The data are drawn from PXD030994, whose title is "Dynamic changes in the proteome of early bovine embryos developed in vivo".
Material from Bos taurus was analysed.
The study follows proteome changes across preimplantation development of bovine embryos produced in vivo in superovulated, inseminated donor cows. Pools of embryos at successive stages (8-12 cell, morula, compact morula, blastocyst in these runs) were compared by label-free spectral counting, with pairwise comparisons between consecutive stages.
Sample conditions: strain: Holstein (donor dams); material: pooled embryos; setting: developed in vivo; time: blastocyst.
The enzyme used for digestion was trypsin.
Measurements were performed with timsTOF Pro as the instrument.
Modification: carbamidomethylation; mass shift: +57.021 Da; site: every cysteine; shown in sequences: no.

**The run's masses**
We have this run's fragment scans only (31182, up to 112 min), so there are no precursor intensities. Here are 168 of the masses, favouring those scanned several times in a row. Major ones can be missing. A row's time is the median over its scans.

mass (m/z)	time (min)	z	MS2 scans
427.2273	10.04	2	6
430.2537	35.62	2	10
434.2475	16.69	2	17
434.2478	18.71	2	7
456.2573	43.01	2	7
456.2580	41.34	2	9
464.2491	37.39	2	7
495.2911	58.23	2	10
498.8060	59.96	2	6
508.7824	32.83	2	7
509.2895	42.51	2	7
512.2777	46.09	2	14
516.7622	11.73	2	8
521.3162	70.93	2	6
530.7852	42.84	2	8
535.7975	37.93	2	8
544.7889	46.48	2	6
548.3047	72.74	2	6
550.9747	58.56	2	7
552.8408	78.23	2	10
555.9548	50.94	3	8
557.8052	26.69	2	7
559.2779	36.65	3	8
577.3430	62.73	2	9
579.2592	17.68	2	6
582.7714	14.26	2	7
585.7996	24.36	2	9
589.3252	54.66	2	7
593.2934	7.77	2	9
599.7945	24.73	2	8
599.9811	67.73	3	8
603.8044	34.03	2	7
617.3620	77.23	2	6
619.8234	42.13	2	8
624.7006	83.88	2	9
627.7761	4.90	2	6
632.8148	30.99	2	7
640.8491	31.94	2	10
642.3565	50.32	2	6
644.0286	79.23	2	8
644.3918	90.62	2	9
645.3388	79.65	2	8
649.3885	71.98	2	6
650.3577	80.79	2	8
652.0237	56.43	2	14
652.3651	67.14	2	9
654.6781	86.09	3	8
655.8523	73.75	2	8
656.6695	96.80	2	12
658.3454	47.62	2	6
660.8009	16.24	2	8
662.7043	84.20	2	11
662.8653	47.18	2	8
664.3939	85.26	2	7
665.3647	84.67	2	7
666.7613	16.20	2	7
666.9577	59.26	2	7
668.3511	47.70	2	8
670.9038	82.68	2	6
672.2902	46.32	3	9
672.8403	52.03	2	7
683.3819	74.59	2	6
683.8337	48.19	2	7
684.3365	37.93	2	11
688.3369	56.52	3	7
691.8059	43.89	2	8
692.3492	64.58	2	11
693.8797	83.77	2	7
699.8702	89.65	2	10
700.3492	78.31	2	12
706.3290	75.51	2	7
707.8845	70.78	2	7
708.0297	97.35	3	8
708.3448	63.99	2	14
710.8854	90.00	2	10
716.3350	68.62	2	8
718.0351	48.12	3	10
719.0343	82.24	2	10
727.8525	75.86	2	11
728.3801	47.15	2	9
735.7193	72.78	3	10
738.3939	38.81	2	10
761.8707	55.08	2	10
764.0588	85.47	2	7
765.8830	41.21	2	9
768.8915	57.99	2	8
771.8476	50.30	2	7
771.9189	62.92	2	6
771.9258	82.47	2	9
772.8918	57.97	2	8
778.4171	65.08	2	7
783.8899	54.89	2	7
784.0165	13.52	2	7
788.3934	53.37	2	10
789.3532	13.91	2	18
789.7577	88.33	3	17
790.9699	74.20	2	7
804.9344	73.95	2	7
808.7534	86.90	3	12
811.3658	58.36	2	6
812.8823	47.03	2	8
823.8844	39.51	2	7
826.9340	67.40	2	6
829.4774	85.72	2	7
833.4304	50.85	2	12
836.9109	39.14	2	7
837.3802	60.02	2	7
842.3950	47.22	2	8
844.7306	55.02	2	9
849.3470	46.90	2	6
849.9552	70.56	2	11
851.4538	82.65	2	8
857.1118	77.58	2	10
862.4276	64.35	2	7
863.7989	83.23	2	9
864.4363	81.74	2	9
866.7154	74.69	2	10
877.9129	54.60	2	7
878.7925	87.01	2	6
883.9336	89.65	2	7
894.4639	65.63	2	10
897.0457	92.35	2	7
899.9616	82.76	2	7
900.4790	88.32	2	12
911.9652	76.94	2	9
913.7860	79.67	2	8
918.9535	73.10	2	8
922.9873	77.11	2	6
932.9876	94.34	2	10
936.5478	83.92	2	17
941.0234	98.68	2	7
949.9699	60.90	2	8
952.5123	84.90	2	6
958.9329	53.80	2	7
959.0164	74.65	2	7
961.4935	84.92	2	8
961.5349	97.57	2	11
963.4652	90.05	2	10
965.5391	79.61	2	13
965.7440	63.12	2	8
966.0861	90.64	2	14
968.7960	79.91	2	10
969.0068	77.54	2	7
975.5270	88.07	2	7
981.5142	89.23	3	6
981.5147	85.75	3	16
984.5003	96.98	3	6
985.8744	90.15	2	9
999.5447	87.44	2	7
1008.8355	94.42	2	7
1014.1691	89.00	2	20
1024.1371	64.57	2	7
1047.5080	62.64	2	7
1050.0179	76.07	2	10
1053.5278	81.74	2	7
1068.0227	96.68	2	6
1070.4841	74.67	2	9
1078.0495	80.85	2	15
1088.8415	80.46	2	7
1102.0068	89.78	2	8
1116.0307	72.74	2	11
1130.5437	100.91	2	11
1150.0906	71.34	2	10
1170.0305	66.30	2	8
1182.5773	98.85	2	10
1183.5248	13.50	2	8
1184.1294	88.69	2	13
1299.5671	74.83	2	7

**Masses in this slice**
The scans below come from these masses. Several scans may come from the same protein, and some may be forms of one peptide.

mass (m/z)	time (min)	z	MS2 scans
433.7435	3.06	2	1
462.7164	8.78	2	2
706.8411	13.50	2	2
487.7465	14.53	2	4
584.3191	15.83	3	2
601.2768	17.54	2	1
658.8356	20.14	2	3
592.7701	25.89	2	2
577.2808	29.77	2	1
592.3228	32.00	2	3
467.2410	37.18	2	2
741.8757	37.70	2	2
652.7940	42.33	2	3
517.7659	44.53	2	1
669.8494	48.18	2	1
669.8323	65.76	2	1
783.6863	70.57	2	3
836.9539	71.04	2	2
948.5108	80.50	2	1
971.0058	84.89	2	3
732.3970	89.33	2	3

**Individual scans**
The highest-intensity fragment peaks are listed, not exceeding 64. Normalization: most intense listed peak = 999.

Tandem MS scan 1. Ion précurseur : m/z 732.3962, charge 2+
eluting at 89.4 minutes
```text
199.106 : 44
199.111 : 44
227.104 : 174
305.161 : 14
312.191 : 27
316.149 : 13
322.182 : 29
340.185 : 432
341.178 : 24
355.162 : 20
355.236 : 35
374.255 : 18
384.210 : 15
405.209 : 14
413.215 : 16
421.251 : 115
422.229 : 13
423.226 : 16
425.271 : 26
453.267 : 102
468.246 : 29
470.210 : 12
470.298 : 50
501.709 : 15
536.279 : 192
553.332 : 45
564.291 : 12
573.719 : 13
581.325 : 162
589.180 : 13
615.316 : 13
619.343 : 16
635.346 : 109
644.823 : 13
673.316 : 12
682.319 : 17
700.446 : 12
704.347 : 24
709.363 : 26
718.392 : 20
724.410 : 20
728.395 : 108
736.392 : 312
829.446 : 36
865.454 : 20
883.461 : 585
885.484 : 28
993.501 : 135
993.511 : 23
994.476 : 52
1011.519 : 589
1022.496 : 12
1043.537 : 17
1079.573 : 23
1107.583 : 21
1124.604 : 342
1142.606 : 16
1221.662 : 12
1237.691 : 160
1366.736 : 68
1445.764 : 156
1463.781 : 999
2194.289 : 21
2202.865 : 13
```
Peptide: PEILQFTVDVFR (0.99)
Source protein: Zona pellucida sperm-binding protein 3 (ZP3, P48830)
Peak annotations: 1463.781 is precursor | 1011.519 is y8 | 883.461 is y7 | 340.185 is b3 | 1124.604 is y9 | 736.392 is y6 | 536.279 is y4 | 227.104 is b2 | 581.325 is b5 | 1237.691 is y10 | 421.251 is y3 | 635.346 is y5 | 728.395 is b6 | 453.267 is b4 | 1366.736 is y11 | 994.476 is y8-NH3 | 553.332 is a5 | 199.106 is a2 | 829.446 is b7 | 322.182 is y2 | 312.191 is a3 | 425.271 is a4 | 993.511 is y8-H2O | 1107.583 is y9-NH3 | 718.392 is y6-H2O | 865.454 is y7-H2O | 1043.537 is b9 | 619.343 is y10++ | 1142.606 is b10 | 305.161 is y2-NH3 | 316.149 is int(TVD) | 564.291 is b5-NH3

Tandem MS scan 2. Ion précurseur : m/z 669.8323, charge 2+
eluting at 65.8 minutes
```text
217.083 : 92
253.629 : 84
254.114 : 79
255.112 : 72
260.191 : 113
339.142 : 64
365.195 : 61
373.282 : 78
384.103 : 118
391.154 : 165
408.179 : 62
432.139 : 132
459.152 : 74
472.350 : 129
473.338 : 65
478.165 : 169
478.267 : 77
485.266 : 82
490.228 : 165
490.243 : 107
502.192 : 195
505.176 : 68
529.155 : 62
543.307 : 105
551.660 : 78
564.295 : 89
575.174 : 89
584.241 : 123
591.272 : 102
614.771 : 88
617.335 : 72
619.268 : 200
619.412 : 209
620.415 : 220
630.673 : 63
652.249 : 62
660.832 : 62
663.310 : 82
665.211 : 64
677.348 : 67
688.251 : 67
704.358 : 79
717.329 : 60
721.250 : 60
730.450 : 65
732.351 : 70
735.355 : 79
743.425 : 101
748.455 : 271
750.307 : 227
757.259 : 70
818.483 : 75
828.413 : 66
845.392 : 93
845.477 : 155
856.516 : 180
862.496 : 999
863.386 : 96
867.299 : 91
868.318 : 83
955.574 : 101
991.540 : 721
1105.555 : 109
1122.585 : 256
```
Peptide: TDMENEFVIIK (0.99)
Source protein: Keratin, type II cytoskeletal 8 (KRT8, P05786) (or a close relative)
Peak annotations: 862.496 is y7 | 991.540 is y8 | 748.455 is y6 | 1122.585 is y9 | 619.412 is y5 | 490.228 is int(NEFV) | 845.477 is y7-NH3 | 472.350 is y4 | 1105.555 is y9-NH3 | 217.083 is b2 | 373.282 is y3 | 459.152 is b4-H2O | 730.450 is y6-H2O | 660.832 is precursor-H2O++

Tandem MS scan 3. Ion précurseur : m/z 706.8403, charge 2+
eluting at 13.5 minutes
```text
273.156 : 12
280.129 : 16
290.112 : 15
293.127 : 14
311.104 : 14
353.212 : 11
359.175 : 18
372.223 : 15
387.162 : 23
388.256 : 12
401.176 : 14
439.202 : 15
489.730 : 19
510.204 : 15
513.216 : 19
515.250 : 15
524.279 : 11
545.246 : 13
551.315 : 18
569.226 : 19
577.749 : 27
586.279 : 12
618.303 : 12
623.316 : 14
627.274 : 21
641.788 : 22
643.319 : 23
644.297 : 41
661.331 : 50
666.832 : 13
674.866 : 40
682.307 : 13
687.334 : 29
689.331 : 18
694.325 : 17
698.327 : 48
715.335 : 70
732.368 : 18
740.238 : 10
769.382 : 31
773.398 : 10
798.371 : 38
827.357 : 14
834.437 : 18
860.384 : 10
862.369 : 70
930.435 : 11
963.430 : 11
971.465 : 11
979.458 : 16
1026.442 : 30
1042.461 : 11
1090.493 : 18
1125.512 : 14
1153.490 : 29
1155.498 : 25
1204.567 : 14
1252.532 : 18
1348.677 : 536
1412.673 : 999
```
Peptide: SRAEAEAM[Oxidation]YQIK (0.85); else something else (0.15)
Source protein: Keratin, type II cytoskeletal 8 (KRT8, P05786) (or a close relative)
Peak annotations: 1412.673 is precursor | 715.335 is b7 | 862.369 is b8 | 698.327 is precursor-NH3++ | 644.297 is b6 | 798.371 is b8-CH4SO | 769.382 is y6 | 687.334 is a7 | 1153.490 is b10 | 627.274 is b6-NH3 | 513.216 is b9++ | 551.315 is y4 | 834.437 is y7-CH4SO | 515.250 is b5 | 388.256 is y3

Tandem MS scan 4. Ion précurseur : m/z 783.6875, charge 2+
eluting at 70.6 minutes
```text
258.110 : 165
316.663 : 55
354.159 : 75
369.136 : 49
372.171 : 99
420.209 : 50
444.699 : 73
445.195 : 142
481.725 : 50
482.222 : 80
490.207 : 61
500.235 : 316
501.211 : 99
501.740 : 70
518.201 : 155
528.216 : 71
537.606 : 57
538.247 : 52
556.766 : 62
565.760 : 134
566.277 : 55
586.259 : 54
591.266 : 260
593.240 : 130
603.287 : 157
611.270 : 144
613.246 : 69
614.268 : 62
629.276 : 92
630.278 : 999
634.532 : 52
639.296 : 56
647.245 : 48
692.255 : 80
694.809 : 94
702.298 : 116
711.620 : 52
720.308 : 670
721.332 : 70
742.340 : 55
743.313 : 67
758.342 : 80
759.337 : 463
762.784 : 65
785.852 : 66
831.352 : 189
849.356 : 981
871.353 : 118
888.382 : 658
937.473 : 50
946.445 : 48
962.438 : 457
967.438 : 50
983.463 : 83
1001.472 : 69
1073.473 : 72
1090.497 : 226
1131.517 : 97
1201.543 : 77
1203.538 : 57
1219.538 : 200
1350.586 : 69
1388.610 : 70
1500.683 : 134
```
Peptide: no confident match

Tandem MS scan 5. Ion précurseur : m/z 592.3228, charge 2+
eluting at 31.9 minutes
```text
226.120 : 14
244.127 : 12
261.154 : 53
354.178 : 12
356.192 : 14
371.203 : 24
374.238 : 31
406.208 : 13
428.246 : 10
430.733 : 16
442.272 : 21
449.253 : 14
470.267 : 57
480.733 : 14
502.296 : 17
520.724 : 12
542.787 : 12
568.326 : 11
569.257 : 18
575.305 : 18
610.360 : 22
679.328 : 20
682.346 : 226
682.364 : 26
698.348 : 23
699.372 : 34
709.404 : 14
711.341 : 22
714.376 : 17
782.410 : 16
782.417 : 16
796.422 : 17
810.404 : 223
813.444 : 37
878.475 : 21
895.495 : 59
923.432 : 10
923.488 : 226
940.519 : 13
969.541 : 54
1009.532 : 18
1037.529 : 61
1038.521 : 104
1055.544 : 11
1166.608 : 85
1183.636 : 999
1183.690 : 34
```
Peptide: VDRVPDQLNK (0.99)
Source protein: Zona pellucida sperm-binding protein 3 (ZP3, P48830)
Peak annotations: 1183.636 is precursor | 682.346 is b6 | 923.488 is b8 | 810.404 is b7 | 1037.529 is b9 | 895.495 is a8 | 470.267 is b4 | 969.541 is y8 | 261.154 is y2 | 813.444 is y7 | 374.238 is y3 | 371.203 is b3 | 442.272 is a4 | 1009.532 is a9 | 502.296 is y4 | 796.422 is y7-NH3 | 714.376 is y6 | 782.410 is a7 | 356.192 is int(QLN) | 354.178 is b3-NH3 | 244.127 is y2-NH3 | 542.787 is y9++

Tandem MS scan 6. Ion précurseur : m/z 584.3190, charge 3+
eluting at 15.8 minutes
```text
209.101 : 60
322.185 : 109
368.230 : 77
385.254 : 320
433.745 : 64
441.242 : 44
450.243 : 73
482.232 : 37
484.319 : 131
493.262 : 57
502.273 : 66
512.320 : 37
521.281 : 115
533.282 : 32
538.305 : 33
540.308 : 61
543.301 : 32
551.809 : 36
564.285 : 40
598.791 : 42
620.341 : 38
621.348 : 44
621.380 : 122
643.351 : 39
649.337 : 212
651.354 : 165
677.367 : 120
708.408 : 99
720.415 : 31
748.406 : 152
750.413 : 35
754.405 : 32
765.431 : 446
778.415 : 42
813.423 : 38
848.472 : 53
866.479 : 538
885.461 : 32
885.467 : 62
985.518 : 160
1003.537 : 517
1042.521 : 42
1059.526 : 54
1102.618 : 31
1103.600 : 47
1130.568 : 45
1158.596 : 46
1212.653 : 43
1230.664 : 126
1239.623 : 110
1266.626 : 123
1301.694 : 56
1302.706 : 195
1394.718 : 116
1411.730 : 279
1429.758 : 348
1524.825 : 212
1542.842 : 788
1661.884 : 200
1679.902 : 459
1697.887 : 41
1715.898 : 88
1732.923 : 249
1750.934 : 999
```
Peptide: AHLQAQVHTGSHVPLR (0.99)
Source protein: Zona pellucida sperm-binding protein 3 (ZP3, P48830)
Peak annotations: 1750.934 is precursor | 1542.842 is y14 | 866.479 is y8 | 1003.537 is y9 | 1679.902 is y15 | 765.431 is y7 | 1429.758 is y13 | 385.254 is y3 | 649.337 is b6 | 1524.825 is y14-H2O | 1661.884 is y15-H2O | 651.354 is y12++ | 985.518 is y9-H2O | 748.406 is b7 | 484.319 is y4 | 1230.664 is y11 | 621.380 is y5 | 521.281 is b5 | 322.185 is b3 | 708.408 is y6 | 368.230 is y3-NH3 | 450.243 is b4 | 502.273 is y9++ | 433.745 is y8++ | 885.467 is b8 | 209.101 is b2 | 1301.694 is y12 | 848.472 is y8-H2O | 1130.568 is b11 | 441.242 is int(LQAQ) | 621.348 is a6 | 1212.653 is y11-H2O | 551.809 is y10++ | 720.415 is a7

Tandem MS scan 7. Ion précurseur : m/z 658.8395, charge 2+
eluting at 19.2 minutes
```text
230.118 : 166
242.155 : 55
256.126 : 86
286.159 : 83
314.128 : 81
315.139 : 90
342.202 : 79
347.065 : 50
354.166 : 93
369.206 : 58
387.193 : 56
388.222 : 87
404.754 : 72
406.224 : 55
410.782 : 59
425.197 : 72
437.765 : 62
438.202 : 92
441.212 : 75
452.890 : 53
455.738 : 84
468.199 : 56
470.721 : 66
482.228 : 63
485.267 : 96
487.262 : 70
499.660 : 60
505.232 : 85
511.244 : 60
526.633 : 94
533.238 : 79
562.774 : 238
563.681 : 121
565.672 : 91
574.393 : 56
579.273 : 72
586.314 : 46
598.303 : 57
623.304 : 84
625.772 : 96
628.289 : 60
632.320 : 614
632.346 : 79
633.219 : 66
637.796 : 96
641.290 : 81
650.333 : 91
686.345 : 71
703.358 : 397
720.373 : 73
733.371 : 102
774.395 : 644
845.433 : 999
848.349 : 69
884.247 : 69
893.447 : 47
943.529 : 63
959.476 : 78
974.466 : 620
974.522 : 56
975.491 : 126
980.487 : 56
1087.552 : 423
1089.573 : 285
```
Peptide: TQLEAAAPESTAK (0.99)
Source protein: RING-type E3 ubiquitin-protein ligase PPIL2 (PPIL2, Q2T9V1)
Peak annotations: 845.433 is y9 | 774.395 is y8 | 974.466 is y10 | 632.320 is y6 | 1087.552 is y11 | 703.358 is y7 | 388.222 is y4-H2O | 406.224 is y4

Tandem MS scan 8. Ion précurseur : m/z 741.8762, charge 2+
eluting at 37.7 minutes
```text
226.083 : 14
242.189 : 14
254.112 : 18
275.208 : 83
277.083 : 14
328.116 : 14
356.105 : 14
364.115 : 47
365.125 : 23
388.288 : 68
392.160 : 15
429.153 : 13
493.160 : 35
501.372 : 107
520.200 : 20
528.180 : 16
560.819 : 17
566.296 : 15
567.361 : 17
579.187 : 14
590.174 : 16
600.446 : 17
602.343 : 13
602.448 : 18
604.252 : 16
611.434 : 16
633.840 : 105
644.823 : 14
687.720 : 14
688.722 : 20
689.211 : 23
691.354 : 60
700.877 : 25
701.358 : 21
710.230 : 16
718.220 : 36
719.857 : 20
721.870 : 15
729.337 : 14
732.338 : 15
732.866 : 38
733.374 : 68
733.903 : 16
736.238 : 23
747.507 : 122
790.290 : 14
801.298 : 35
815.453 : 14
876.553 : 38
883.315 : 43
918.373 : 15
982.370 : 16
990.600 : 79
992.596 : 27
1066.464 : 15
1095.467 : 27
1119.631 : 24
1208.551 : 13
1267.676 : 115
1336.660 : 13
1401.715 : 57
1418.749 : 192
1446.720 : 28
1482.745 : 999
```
Peptide: TDM[Oxidation]ENEFVIIKK (0.99)
Source protein: Keratin, type II cytoskeletal 8 (KRT8, P05786) (or a close relative)
Peak annotations: 1482.745 is precursor | 747.507 is y6 | 501.372 is y4 | 633.840 is y10++ | 275.208 is y2 | 990.600 is y8 | 388.288 is y3 | 733.374 is precursor-NH3++ | 691.354 is y11++ | 364.115 is b3 | 883.315 is b7 | 732.866 is precursor-H2O++ | 876.553 is y7 | 493.160 is b4 | 1095.467 is b9 | 1119.631 is y9 | 736.238 is b6 | 520.200 is int(ENEF) | 600.446 is y5 | 982.370 is b8 | 590.174 is b5-NH3 | 1336.660 is b11 | 1208.551 is b10

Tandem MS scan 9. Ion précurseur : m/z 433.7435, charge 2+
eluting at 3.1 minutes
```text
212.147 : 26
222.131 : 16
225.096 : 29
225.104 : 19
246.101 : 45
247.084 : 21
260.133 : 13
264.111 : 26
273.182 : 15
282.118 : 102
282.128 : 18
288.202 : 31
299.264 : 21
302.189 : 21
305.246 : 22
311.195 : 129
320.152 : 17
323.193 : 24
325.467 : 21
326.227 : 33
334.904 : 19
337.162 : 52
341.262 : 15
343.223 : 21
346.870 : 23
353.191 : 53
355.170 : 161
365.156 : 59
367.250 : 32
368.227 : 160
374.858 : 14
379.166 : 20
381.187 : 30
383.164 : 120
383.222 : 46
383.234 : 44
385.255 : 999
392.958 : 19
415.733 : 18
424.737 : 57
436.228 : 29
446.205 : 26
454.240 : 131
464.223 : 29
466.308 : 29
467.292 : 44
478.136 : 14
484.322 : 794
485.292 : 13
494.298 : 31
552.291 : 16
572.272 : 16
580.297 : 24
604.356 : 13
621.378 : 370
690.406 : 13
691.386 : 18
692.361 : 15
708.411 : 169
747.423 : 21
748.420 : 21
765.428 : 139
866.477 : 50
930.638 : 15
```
Against scan 6, this peptide measures about 884.46 Da lighter. The peaks in common include that scan's y3, y4, y5, y6 and y7.
Peptide: TGSHVPLR (0.99)
Source protein: Zona pellucida sperm-binding protein 3 (ZP3, P48830)
Peak annotations: 385.255 is y3 | 484.322 is y4 | 621.378 is y5 | 708.411 is y6 | 355.170 is a4 | 368.227 is y3-NH3 | 765.428 is y7 | 311.195 is y5++ | 383.164 is b4 | 282.118 is int(GSH) | 365.156 is b4-H2O | 424.737 is precursor-H2O++ | 866.477 is precursor | 383.222 is y7++ | 467.292 is y4-NH3 | 288.202 is y2 | 381.187 is int(GSHV) | 225.096 is int(SH) | 466.308 is y4-H2O | 464.223 is b5-H2O | 747.423 is y7-H2O | 691.386 is y6-NH3 | 692.361 is b7 | 604.356 is y5-NH3 | 690.406 is y6-H2O

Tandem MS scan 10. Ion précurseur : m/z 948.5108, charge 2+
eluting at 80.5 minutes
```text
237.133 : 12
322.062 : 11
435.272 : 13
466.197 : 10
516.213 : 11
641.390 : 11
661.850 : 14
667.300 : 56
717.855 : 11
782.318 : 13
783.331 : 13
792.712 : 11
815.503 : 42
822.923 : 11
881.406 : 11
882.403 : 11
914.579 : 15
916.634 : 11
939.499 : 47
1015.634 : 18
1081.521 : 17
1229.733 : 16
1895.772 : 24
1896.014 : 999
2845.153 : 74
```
Peptide: HVTEEADVTVGPLIFLR (0.90)
Source protein: Zona pellucida sperm-binding protein 3 (ZP3, P48830)
Peak annotations: 1896.014 is precursor | 667.300 is b6 | 939.499 is precursor-H2O++ | 815.503 is y7 | 1015.634 is y9 | 1081.521 is b10 | 1229.733 is y11 | 914.579 is y8 | 435.272 is y3 | 782.318 is b7 | 237.133 is b2 | 881.406 is b8 | 882.403 is b8 M+1

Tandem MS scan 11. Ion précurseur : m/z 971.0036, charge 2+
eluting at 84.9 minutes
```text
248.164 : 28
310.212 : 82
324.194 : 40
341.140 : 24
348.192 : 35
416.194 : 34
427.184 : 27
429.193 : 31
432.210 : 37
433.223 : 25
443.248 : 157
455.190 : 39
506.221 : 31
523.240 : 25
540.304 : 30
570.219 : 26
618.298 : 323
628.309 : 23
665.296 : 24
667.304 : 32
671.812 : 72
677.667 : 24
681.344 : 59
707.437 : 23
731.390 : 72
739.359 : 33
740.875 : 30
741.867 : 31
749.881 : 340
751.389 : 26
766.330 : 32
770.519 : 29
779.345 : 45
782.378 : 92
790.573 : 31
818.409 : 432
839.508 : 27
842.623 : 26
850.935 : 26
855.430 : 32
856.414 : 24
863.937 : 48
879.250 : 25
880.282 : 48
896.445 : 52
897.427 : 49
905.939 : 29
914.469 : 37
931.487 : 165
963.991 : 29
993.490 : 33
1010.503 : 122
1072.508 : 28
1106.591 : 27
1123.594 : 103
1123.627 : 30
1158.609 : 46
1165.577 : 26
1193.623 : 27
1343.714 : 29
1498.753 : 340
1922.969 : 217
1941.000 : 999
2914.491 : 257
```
Peptide: ITIDPENNLISIWNNGK (0.99)
Source protein: DNA topoisomerase 2 (TOP2A, F1MDU7)
Peak annotations: 1941.000 is precursor | 818.409 is y7 | 749.881 is y13++ | 1498.753 is y13 | 618.298 is y5 | 931.487 is y8 | 443.248 is b4 | 1010.503 is b9 | 1123.594 is b10 | 310.212 is b3-H2O | 731.390 is y6 | 897.427 is b8 | 863.937 is y15++ | 1158.609 is y10 | 432.210 is y4 | 914.469 is y16++ | 993.490 is b9-NH3 | 855.430 is y15-NH3++ | 740.875 is y13-H2O++ | 540.304 is b5 | 905.939 is y16-NH3++

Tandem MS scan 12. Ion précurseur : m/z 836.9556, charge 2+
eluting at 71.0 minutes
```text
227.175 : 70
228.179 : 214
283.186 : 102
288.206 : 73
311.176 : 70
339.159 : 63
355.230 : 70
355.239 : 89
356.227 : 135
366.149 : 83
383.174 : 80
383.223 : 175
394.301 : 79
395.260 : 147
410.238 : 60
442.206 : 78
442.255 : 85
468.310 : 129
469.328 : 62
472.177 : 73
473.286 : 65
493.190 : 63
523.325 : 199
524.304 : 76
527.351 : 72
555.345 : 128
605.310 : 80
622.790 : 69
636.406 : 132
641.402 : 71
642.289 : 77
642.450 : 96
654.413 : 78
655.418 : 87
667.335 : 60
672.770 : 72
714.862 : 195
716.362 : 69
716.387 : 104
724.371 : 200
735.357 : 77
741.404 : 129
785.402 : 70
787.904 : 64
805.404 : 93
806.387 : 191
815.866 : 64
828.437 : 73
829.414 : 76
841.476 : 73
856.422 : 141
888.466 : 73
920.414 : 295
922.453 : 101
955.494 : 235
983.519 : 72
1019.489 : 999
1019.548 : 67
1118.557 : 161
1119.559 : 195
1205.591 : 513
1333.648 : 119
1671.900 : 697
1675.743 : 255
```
Peptide: LLLQSVVDANM[Oxidation]NALR (0.99)
Source protein: Beta-mannosidase (MANBA, Q29444)
Peak annotations: 1019.489 is y9 | 1205.591 is y11 | 920.414 is y8 | 955.494 is y9-CH4SO | 714.862 is y13-H2O++ | 1119.559 is y10 M+1 | 1118.557 is y10 | 856.422 is y8-CH4SO | 636.406 is b6-H2O | 468.310 is b4 | 555.345 is b5 | 1333.648 is y12 | 805.404 is y7 | 654.413 is b6 | 288.206 is y2 | 828.437 is precursor-NH3++ | 527.351 is a5 | 227.175 is b2 | 355.230 is int(LLQ) | 473.286 is y4 | 667.335 is y12++

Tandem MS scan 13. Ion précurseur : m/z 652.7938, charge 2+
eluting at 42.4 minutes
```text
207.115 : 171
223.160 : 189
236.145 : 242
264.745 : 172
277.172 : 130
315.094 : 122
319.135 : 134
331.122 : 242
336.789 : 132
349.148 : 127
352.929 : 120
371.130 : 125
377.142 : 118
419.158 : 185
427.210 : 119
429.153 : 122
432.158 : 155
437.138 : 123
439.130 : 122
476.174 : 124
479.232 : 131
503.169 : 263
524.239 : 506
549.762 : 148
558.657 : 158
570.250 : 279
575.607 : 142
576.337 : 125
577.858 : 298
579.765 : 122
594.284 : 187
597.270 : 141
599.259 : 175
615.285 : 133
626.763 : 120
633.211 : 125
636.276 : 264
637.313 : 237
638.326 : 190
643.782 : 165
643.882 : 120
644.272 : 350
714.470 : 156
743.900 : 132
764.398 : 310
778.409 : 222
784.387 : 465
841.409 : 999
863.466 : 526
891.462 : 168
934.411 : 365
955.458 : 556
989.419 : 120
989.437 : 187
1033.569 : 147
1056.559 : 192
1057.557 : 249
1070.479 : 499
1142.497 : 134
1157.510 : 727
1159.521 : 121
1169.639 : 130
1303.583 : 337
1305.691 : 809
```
Peptide: FSDNGFLM[Oxidation]TEK (0.99)
Source protein: Beta-mannosidase (MANBA, Q29444)
Peak annotations: 841.409 is y7 | 1157.510 is y10 | 955.458 is y8 | 524.239 is y4 | 1070.479 is y9 | 784.387 is y6 | 570.250 is y10-H2O++ | 207.115 is a2 | 643.782 is precursor-H2O++

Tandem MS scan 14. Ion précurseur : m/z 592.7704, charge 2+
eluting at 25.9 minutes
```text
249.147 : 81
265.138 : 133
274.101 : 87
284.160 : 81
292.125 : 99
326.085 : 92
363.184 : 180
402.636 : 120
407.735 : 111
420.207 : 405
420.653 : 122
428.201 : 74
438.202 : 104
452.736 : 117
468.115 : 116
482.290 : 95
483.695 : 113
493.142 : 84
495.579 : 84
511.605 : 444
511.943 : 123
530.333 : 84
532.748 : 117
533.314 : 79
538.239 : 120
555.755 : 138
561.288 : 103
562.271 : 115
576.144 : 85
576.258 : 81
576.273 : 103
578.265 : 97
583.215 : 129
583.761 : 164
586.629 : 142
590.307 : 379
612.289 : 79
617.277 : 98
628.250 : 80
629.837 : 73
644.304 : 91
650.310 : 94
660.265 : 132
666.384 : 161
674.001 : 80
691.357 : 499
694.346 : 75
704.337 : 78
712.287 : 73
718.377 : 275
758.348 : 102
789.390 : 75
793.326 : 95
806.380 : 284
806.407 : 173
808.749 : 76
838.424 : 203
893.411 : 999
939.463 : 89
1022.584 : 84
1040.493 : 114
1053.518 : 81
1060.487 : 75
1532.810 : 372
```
Peptide: GSFSDTGLGDTK (0.99)
Source protein: Thyroid hormone receptor associated protein 3 (THRAP3, A0A3Q1NI32)
Peak annotations: 893.411 is y9 | 691.357 is y7 | 420.207 is y4 | 590.307 is y6 | 806.380 is y8 | 363.184 is y3 | 583.761 is precursor-H2O++ | 555.755 is y11-NH3++ | 1040.493 is y10 | 438.202 is y9-H2O++ | 292.125 is b3 | 274.101 is int(DTG)

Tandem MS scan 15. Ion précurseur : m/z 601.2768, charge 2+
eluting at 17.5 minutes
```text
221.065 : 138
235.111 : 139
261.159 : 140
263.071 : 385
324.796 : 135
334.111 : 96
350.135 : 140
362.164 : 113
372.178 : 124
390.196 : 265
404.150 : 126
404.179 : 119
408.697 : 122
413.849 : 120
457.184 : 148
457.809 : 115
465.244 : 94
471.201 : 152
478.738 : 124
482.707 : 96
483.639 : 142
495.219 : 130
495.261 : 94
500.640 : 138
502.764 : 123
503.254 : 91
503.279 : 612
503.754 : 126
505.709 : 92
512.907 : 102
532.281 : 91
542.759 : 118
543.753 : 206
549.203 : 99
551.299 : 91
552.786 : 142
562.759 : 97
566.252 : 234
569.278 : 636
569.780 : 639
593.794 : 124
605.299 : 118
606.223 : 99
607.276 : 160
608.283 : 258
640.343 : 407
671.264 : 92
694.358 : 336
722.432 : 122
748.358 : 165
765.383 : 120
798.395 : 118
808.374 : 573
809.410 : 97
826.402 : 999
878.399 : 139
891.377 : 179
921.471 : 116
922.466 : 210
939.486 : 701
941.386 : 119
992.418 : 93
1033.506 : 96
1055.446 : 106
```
Peptide: DM[Oxidation]LDAHLENK (0.99)
Source protein: NIF3-like protein 1 (NIF3L1, Q05B89)
Peak annotations: 826.402 is y7 | 939.486 is y8 | 569.780 is precursor-CH4SO++ M+1 | 569.278 is precursor-CH4SO++ | 503.279 is y4 | 640.343 is y5 | 263.071 is b2 | 694.358 is y6-NH3 | 390.196 is y3 | 922.466 is y8-NH3 | 748.358 is b7-CH4SO | 471.201 is b8++ | 261.159 is y2 | 941.386 is b8 | 921.471 is y8-H2O | 1055.446 is b9

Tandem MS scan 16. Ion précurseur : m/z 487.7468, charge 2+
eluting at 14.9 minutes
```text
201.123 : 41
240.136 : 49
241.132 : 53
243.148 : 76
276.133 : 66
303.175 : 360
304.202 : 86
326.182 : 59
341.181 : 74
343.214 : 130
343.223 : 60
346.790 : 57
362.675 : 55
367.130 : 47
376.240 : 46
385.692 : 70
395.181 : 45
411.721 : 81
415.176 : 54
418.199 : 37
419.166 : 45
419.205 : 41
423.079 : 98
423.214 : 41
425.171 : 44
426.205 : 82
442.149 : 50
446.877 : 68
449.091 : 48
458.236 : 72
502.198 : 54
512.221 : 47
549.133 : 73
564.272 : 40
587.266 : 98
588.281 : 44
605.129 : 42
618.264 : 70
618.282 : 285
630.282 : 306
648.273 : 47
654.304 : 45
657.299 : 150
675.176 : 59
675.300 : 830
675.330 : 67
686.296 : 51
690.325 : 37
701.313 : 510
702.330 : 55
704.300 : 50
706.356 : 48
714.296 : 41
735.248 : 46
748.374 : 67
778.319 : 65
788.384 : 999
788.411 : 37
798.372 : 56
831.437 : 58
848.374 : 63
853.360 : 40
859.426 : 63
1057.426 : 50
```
Peptide: SVLGEADQR (0.99)
Source protein: Alanine--tRNA ligase (AARS1, A0AAA9T5V4)
Peak annotations: 788.384 is y7 | 675.300 is y6 | 303.175 is y2 | 618.282 is y5 | 385.692 is y7-H2O++ | 654.304 is b7-H2O | 418.199 is y3

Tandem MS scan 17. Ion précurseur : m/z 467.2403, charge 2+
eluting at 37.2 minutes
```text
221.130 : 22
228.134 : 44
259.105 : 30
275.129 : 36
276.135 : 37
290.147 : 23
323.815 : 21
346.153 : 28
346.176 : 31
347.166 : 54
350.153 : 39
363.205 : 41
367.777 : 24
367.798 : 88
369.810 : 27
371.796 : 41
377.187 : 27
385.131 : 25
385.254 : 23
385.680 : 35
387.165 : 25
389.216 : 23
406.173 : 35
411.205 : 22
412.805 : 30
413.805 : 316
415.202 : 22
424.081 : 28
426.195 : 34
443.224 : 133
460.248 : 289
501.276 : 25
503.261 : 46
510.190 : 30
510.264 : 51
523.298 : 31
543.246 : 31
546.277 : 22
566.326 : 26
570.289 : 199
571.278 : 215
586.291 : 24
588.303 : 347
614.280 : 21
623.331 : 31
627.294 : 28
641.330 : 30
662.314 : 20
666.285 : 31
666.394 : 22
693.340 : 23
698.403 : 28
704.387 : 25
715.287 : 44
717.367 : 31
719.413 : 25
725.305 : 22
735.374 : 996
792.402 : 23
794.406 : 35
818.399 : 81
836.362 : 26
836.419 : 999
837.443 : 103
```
Peptide: PTFQLGDR (0.99)
Source protein: Zona pellucida sperm-binding protein 3 (ZP3, P48830)
Peak annotations: 836.419 is y7 | 735.374 is y6 | 588.303 is y5 | 460.248 is y4 | 571.278 is y5-NH3 | 570.289 is b5-NH3 | 443.224 is y4-NH3 | 818.399 is y7-H2O | 347.166 is y3 | 346.176 is b3 | 717.367 is y6-H2O | 290.147 is y2 | 389.216 is int(FQL)

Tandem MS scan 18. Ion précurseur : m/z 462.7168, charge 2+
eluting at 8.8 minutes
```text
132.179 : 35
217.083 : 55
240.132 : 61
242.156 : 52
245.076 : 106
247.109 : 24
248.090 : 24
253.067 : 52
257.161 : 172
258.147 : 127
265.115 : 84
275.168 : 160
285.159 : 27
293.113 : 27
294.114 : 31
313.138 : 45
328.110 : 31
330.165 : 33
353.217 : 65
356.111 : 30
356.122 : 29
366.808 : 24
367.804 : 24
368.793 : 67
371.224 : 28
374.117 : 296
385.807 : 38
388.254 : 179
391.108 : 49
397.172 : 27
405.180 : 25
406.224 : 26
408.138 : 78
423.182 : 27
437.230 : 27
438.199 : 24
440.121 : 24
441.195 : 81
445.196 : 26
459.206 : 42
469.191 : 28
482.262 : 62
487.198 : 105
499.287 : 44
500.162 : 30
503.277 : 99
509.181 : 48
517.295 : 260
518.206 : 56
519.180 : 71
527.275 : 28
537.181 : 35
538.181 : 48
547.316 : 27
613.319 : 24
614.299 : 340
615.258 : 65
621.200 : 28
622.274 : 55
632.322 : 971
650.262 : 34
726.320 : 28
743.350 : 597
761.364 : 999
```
Peptide: YEDEIQK (0.99)
Source protein: Keratin, type II cytoskeletal 8 (KRT8, P05786) (or a close relative)
Peak annotations: 761.364 is y6 | 632.322 is y5 | 743.350 is y6-H2O | 374.117 is int(EDE) | 517.295 is y4 | 388.254 is y3 | 257.161 is y2-H2O | 275.168 is y2 | 258.147 is y2-NH3 | 245.076 is int(ED) | 487.198 is int(EDEI) | 265.115 is a2 | 408.138 is b3 | 499.287 is y4-H2O | 537.181 is b4 | 650.262 is b5 | 371.224 is y3-NH3 | 293.113 is b2

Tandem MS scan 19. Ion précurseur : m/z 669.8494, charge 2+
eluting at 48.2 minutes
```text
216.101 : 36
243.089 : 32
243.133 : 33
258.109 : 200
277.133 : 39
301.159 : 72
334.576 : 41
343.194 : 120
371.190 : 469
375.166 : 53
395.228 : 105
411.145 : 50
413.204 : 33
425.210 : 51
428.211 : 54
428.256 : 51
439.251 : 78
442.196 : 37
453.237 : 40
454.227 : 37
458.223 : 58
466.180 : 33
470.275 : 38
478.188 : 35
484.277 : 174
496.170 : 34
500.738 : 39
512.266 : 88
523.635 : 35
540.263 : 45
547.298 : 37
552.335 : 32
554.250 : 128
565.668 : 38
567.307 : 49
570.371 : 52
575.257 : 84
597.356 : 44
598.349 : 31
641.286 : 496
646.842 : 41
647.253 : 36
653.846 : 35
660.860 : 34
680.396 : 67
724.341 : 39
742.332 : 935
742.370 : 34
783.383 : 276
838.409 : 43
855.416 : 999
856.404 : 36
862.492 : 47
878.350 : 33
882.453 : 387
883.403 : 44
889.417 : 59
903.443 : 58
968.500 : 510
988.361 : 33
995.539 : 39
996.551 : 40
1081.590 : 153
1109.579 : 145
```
Peptide: AGELILTSEYSR (0.99)
Source protein: Large ribosomal subunit protein mL62 (MRPL58, Q3T116)
Peak annotations: 855.416 is y7 | 742.332 is y6 | 968.500 is y8 | 641.286 is y5 | 371.190 is b4 | 258.109 is b3 | 484.277 is b5 | 1081.590 is y9 | 554.250 is y4 | 343.194 is a4 | 680.396 is b7-H2O | 428.211 is y7++ | 425.210 is y3 | 597.356 is b6 | 243.133 is int(EL)

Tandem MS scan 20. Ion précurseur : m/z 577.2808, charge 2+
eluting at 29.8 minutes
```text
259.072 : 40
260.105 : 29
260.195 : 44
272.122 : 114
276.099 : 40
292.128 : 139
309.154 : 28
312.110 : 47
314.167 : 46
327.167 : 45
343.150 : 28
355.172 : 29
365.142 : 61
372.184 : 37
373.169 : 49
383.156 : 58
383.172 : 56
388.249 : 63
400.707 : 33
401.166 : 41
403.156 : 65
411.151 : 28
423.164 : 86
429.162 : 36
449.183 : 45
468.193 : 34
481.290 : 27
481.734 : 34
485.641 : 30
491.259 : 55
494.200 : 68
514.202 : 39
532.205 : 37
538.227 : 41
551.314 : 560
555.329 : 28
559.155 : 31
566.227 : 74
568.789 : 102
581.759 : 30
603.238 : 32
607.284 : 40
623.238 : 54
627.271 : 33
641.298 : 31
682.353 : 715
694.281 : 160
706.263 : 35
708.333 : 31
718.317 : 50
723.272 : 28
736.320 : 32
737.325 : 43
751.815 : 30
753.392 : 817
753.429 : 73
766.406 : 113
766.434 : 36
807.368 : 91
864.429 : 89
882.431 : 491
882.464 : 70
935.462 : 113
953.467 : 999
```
Against scan 3, the neutral mass is about 259.12 Da lighter. Recurring here: that scan's y3 and y4. Moved by the same mass: scan 3's b8 to 603.238 (b6 here).
Peptide: AEAEAMYQIK (0.99)
Source protein: Keratin, type II cytoskeletal 8 (KRT8, P05786) (or a close relative)
Peak annotations: 953.467 is y8 | 753.392 is y6 | 682.353 is y5 | 551.314 is y4 | 882.431 is y7 | 292.128 is int(YQ) | 272.122 is b3 | 935.462 is y8-H2O | 864.429 is y7-H2O | 423.164 is int(MYQ) | 494.200 is int(AMYQ) | 388.249 is y3 | 383.156 is b4-H2O | 373.169 is a4 | 260.195 is y2 | 401.166 is b4 | 603.238 is b6

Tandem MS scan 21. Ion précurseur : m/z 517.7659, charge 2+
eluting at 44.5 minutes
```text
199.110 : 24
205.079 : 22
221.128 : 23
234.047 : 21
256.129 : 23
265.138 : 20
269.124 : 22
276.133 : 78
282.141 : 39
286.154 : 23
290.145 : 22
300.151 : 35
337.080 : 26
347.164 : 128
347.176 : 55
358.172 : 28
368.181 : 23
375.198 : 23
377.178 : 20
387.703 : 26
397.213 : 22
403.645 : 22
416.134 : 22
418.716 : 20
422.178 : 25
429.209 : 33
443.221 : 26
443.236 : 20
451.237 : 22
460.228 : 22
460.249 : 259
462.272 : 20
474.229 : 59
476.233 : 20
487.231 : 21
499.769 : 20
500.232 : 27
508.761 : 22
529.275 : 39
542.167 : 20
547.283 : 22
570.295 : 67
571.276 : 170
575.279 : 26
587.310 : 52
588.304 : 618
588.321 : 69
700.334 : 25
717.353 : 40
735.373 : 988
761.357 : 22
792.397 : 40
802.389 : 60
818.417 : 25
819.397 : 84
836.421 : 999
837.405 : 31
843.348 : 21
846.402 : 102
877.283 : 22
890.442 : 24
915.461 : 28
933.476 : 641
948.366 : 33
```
Compared with scan 17, this peptide measures about 101.05 Da heavier. Recurring here: scan 17's y2, y3, y4, y5, y6 and y7.
Peptide: TPTFQLGDR (0.99)
Source protein: Zona pellucida sperm-binding protein 3 (ZP3, P48830)
Peak annotations: 836.421 is y7 | 735.373 is y6 | 933.476 is y8 | 588.304 is y5 | 460.249 is y4 | 571.276 is y5-NH3 | 347.164 is y3 | 819.397 is y7-NH3 | 276.133 is int(FQ) | 570.295 is y5-H2O | 474.229 is int(PTFQ) | 717.353 is y6-H2O | 282.141 is b3-H2O | 300.151 is b3 | 429.209 is b4-H2O | 915.461 is y8-H2O | 575.279 is b5 | 443.221 is y4-NH3 | 818.417 is y7-H2O | 199.110 is b2 | 508.761 is precursor-H2O++ | 547.283 is a5 | 290.145 is y2 | 377.178 is int(TFQ) | 418.716 is y7++

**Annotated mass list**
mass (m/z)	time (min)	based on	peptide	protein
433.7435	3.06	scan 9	TGSHVPLR	ZP3
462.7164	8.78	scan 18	YEDEIQK	KRT8 (or a close relative)
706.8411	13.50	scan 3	SRAEAEAM[Oxidation]YQIK	KRT8 (or a close relative)
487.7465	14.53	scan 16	SVLGEADQR	AARS1
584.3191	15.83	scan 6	AHLQAQVHTGSHVPLR	ZP3
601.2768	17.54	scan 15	DM[Oxidation]LDAHLENK	NIF3L1
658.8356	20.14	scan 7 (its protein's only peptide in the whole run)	TQLEAAAPESTAK	PPIL2 (rests on one peptide)
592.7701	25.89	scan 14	GSFSDTGLGDTK	THRAP3
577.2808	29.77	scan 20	AEAEAMYQIK	KRT8 (or a close relative)
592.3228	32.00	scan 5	VDRVPDQLNK	ZP3
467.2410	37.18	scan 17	PTFQLGDR	ZP3
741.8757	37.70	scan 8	TDM[Oxidation]ENEFVIIKK	KRT8 (or a close relative)
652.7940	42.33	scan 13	FSDNGFLM[Oxidation]TEK	MANBA
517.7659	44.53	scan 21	TPTFQLGDR	ZP3
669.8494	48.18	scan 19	AGELILTSEYSR	MRPL58
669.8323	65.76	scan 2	TDMENEFVIIK	KRT8 (or a close relative)
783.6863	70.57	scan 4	unlabelled	-
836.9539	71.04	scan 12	LLLQSVVDANM[Oxidation]NALR	MANBA
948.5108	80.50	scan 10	HVTEEADVTVGPLIFLR	ZP3
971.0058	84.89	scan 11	ITIDPENNLISIWNNGK	TOP2A
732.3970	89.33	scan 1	PEILQFTVDVFR	ZP3

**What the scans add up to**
- Scans 1, 5, 6, 9, 10, 17 and 21: 7 peptides of Zona pellucida sperm-binding protein 3 (ZP3, P48830). These scans cover residues 186-210, 257-268, 288-297 and 349-365 of its 421 residues.
- Scans 2, 3, 8, 18 and 20: 5 peptides of Keratin, type II cytoskeletal 8 (KRT8, P05786). These scans cover residues 186-192, 194-205 and 281-292 of its 478 residues.
- Scans 12 and 13: 2 peptides of Beta-mannosidase (MANBA, Q29444). These scans cover residues 374-388 and 839-849 of its 879 residues.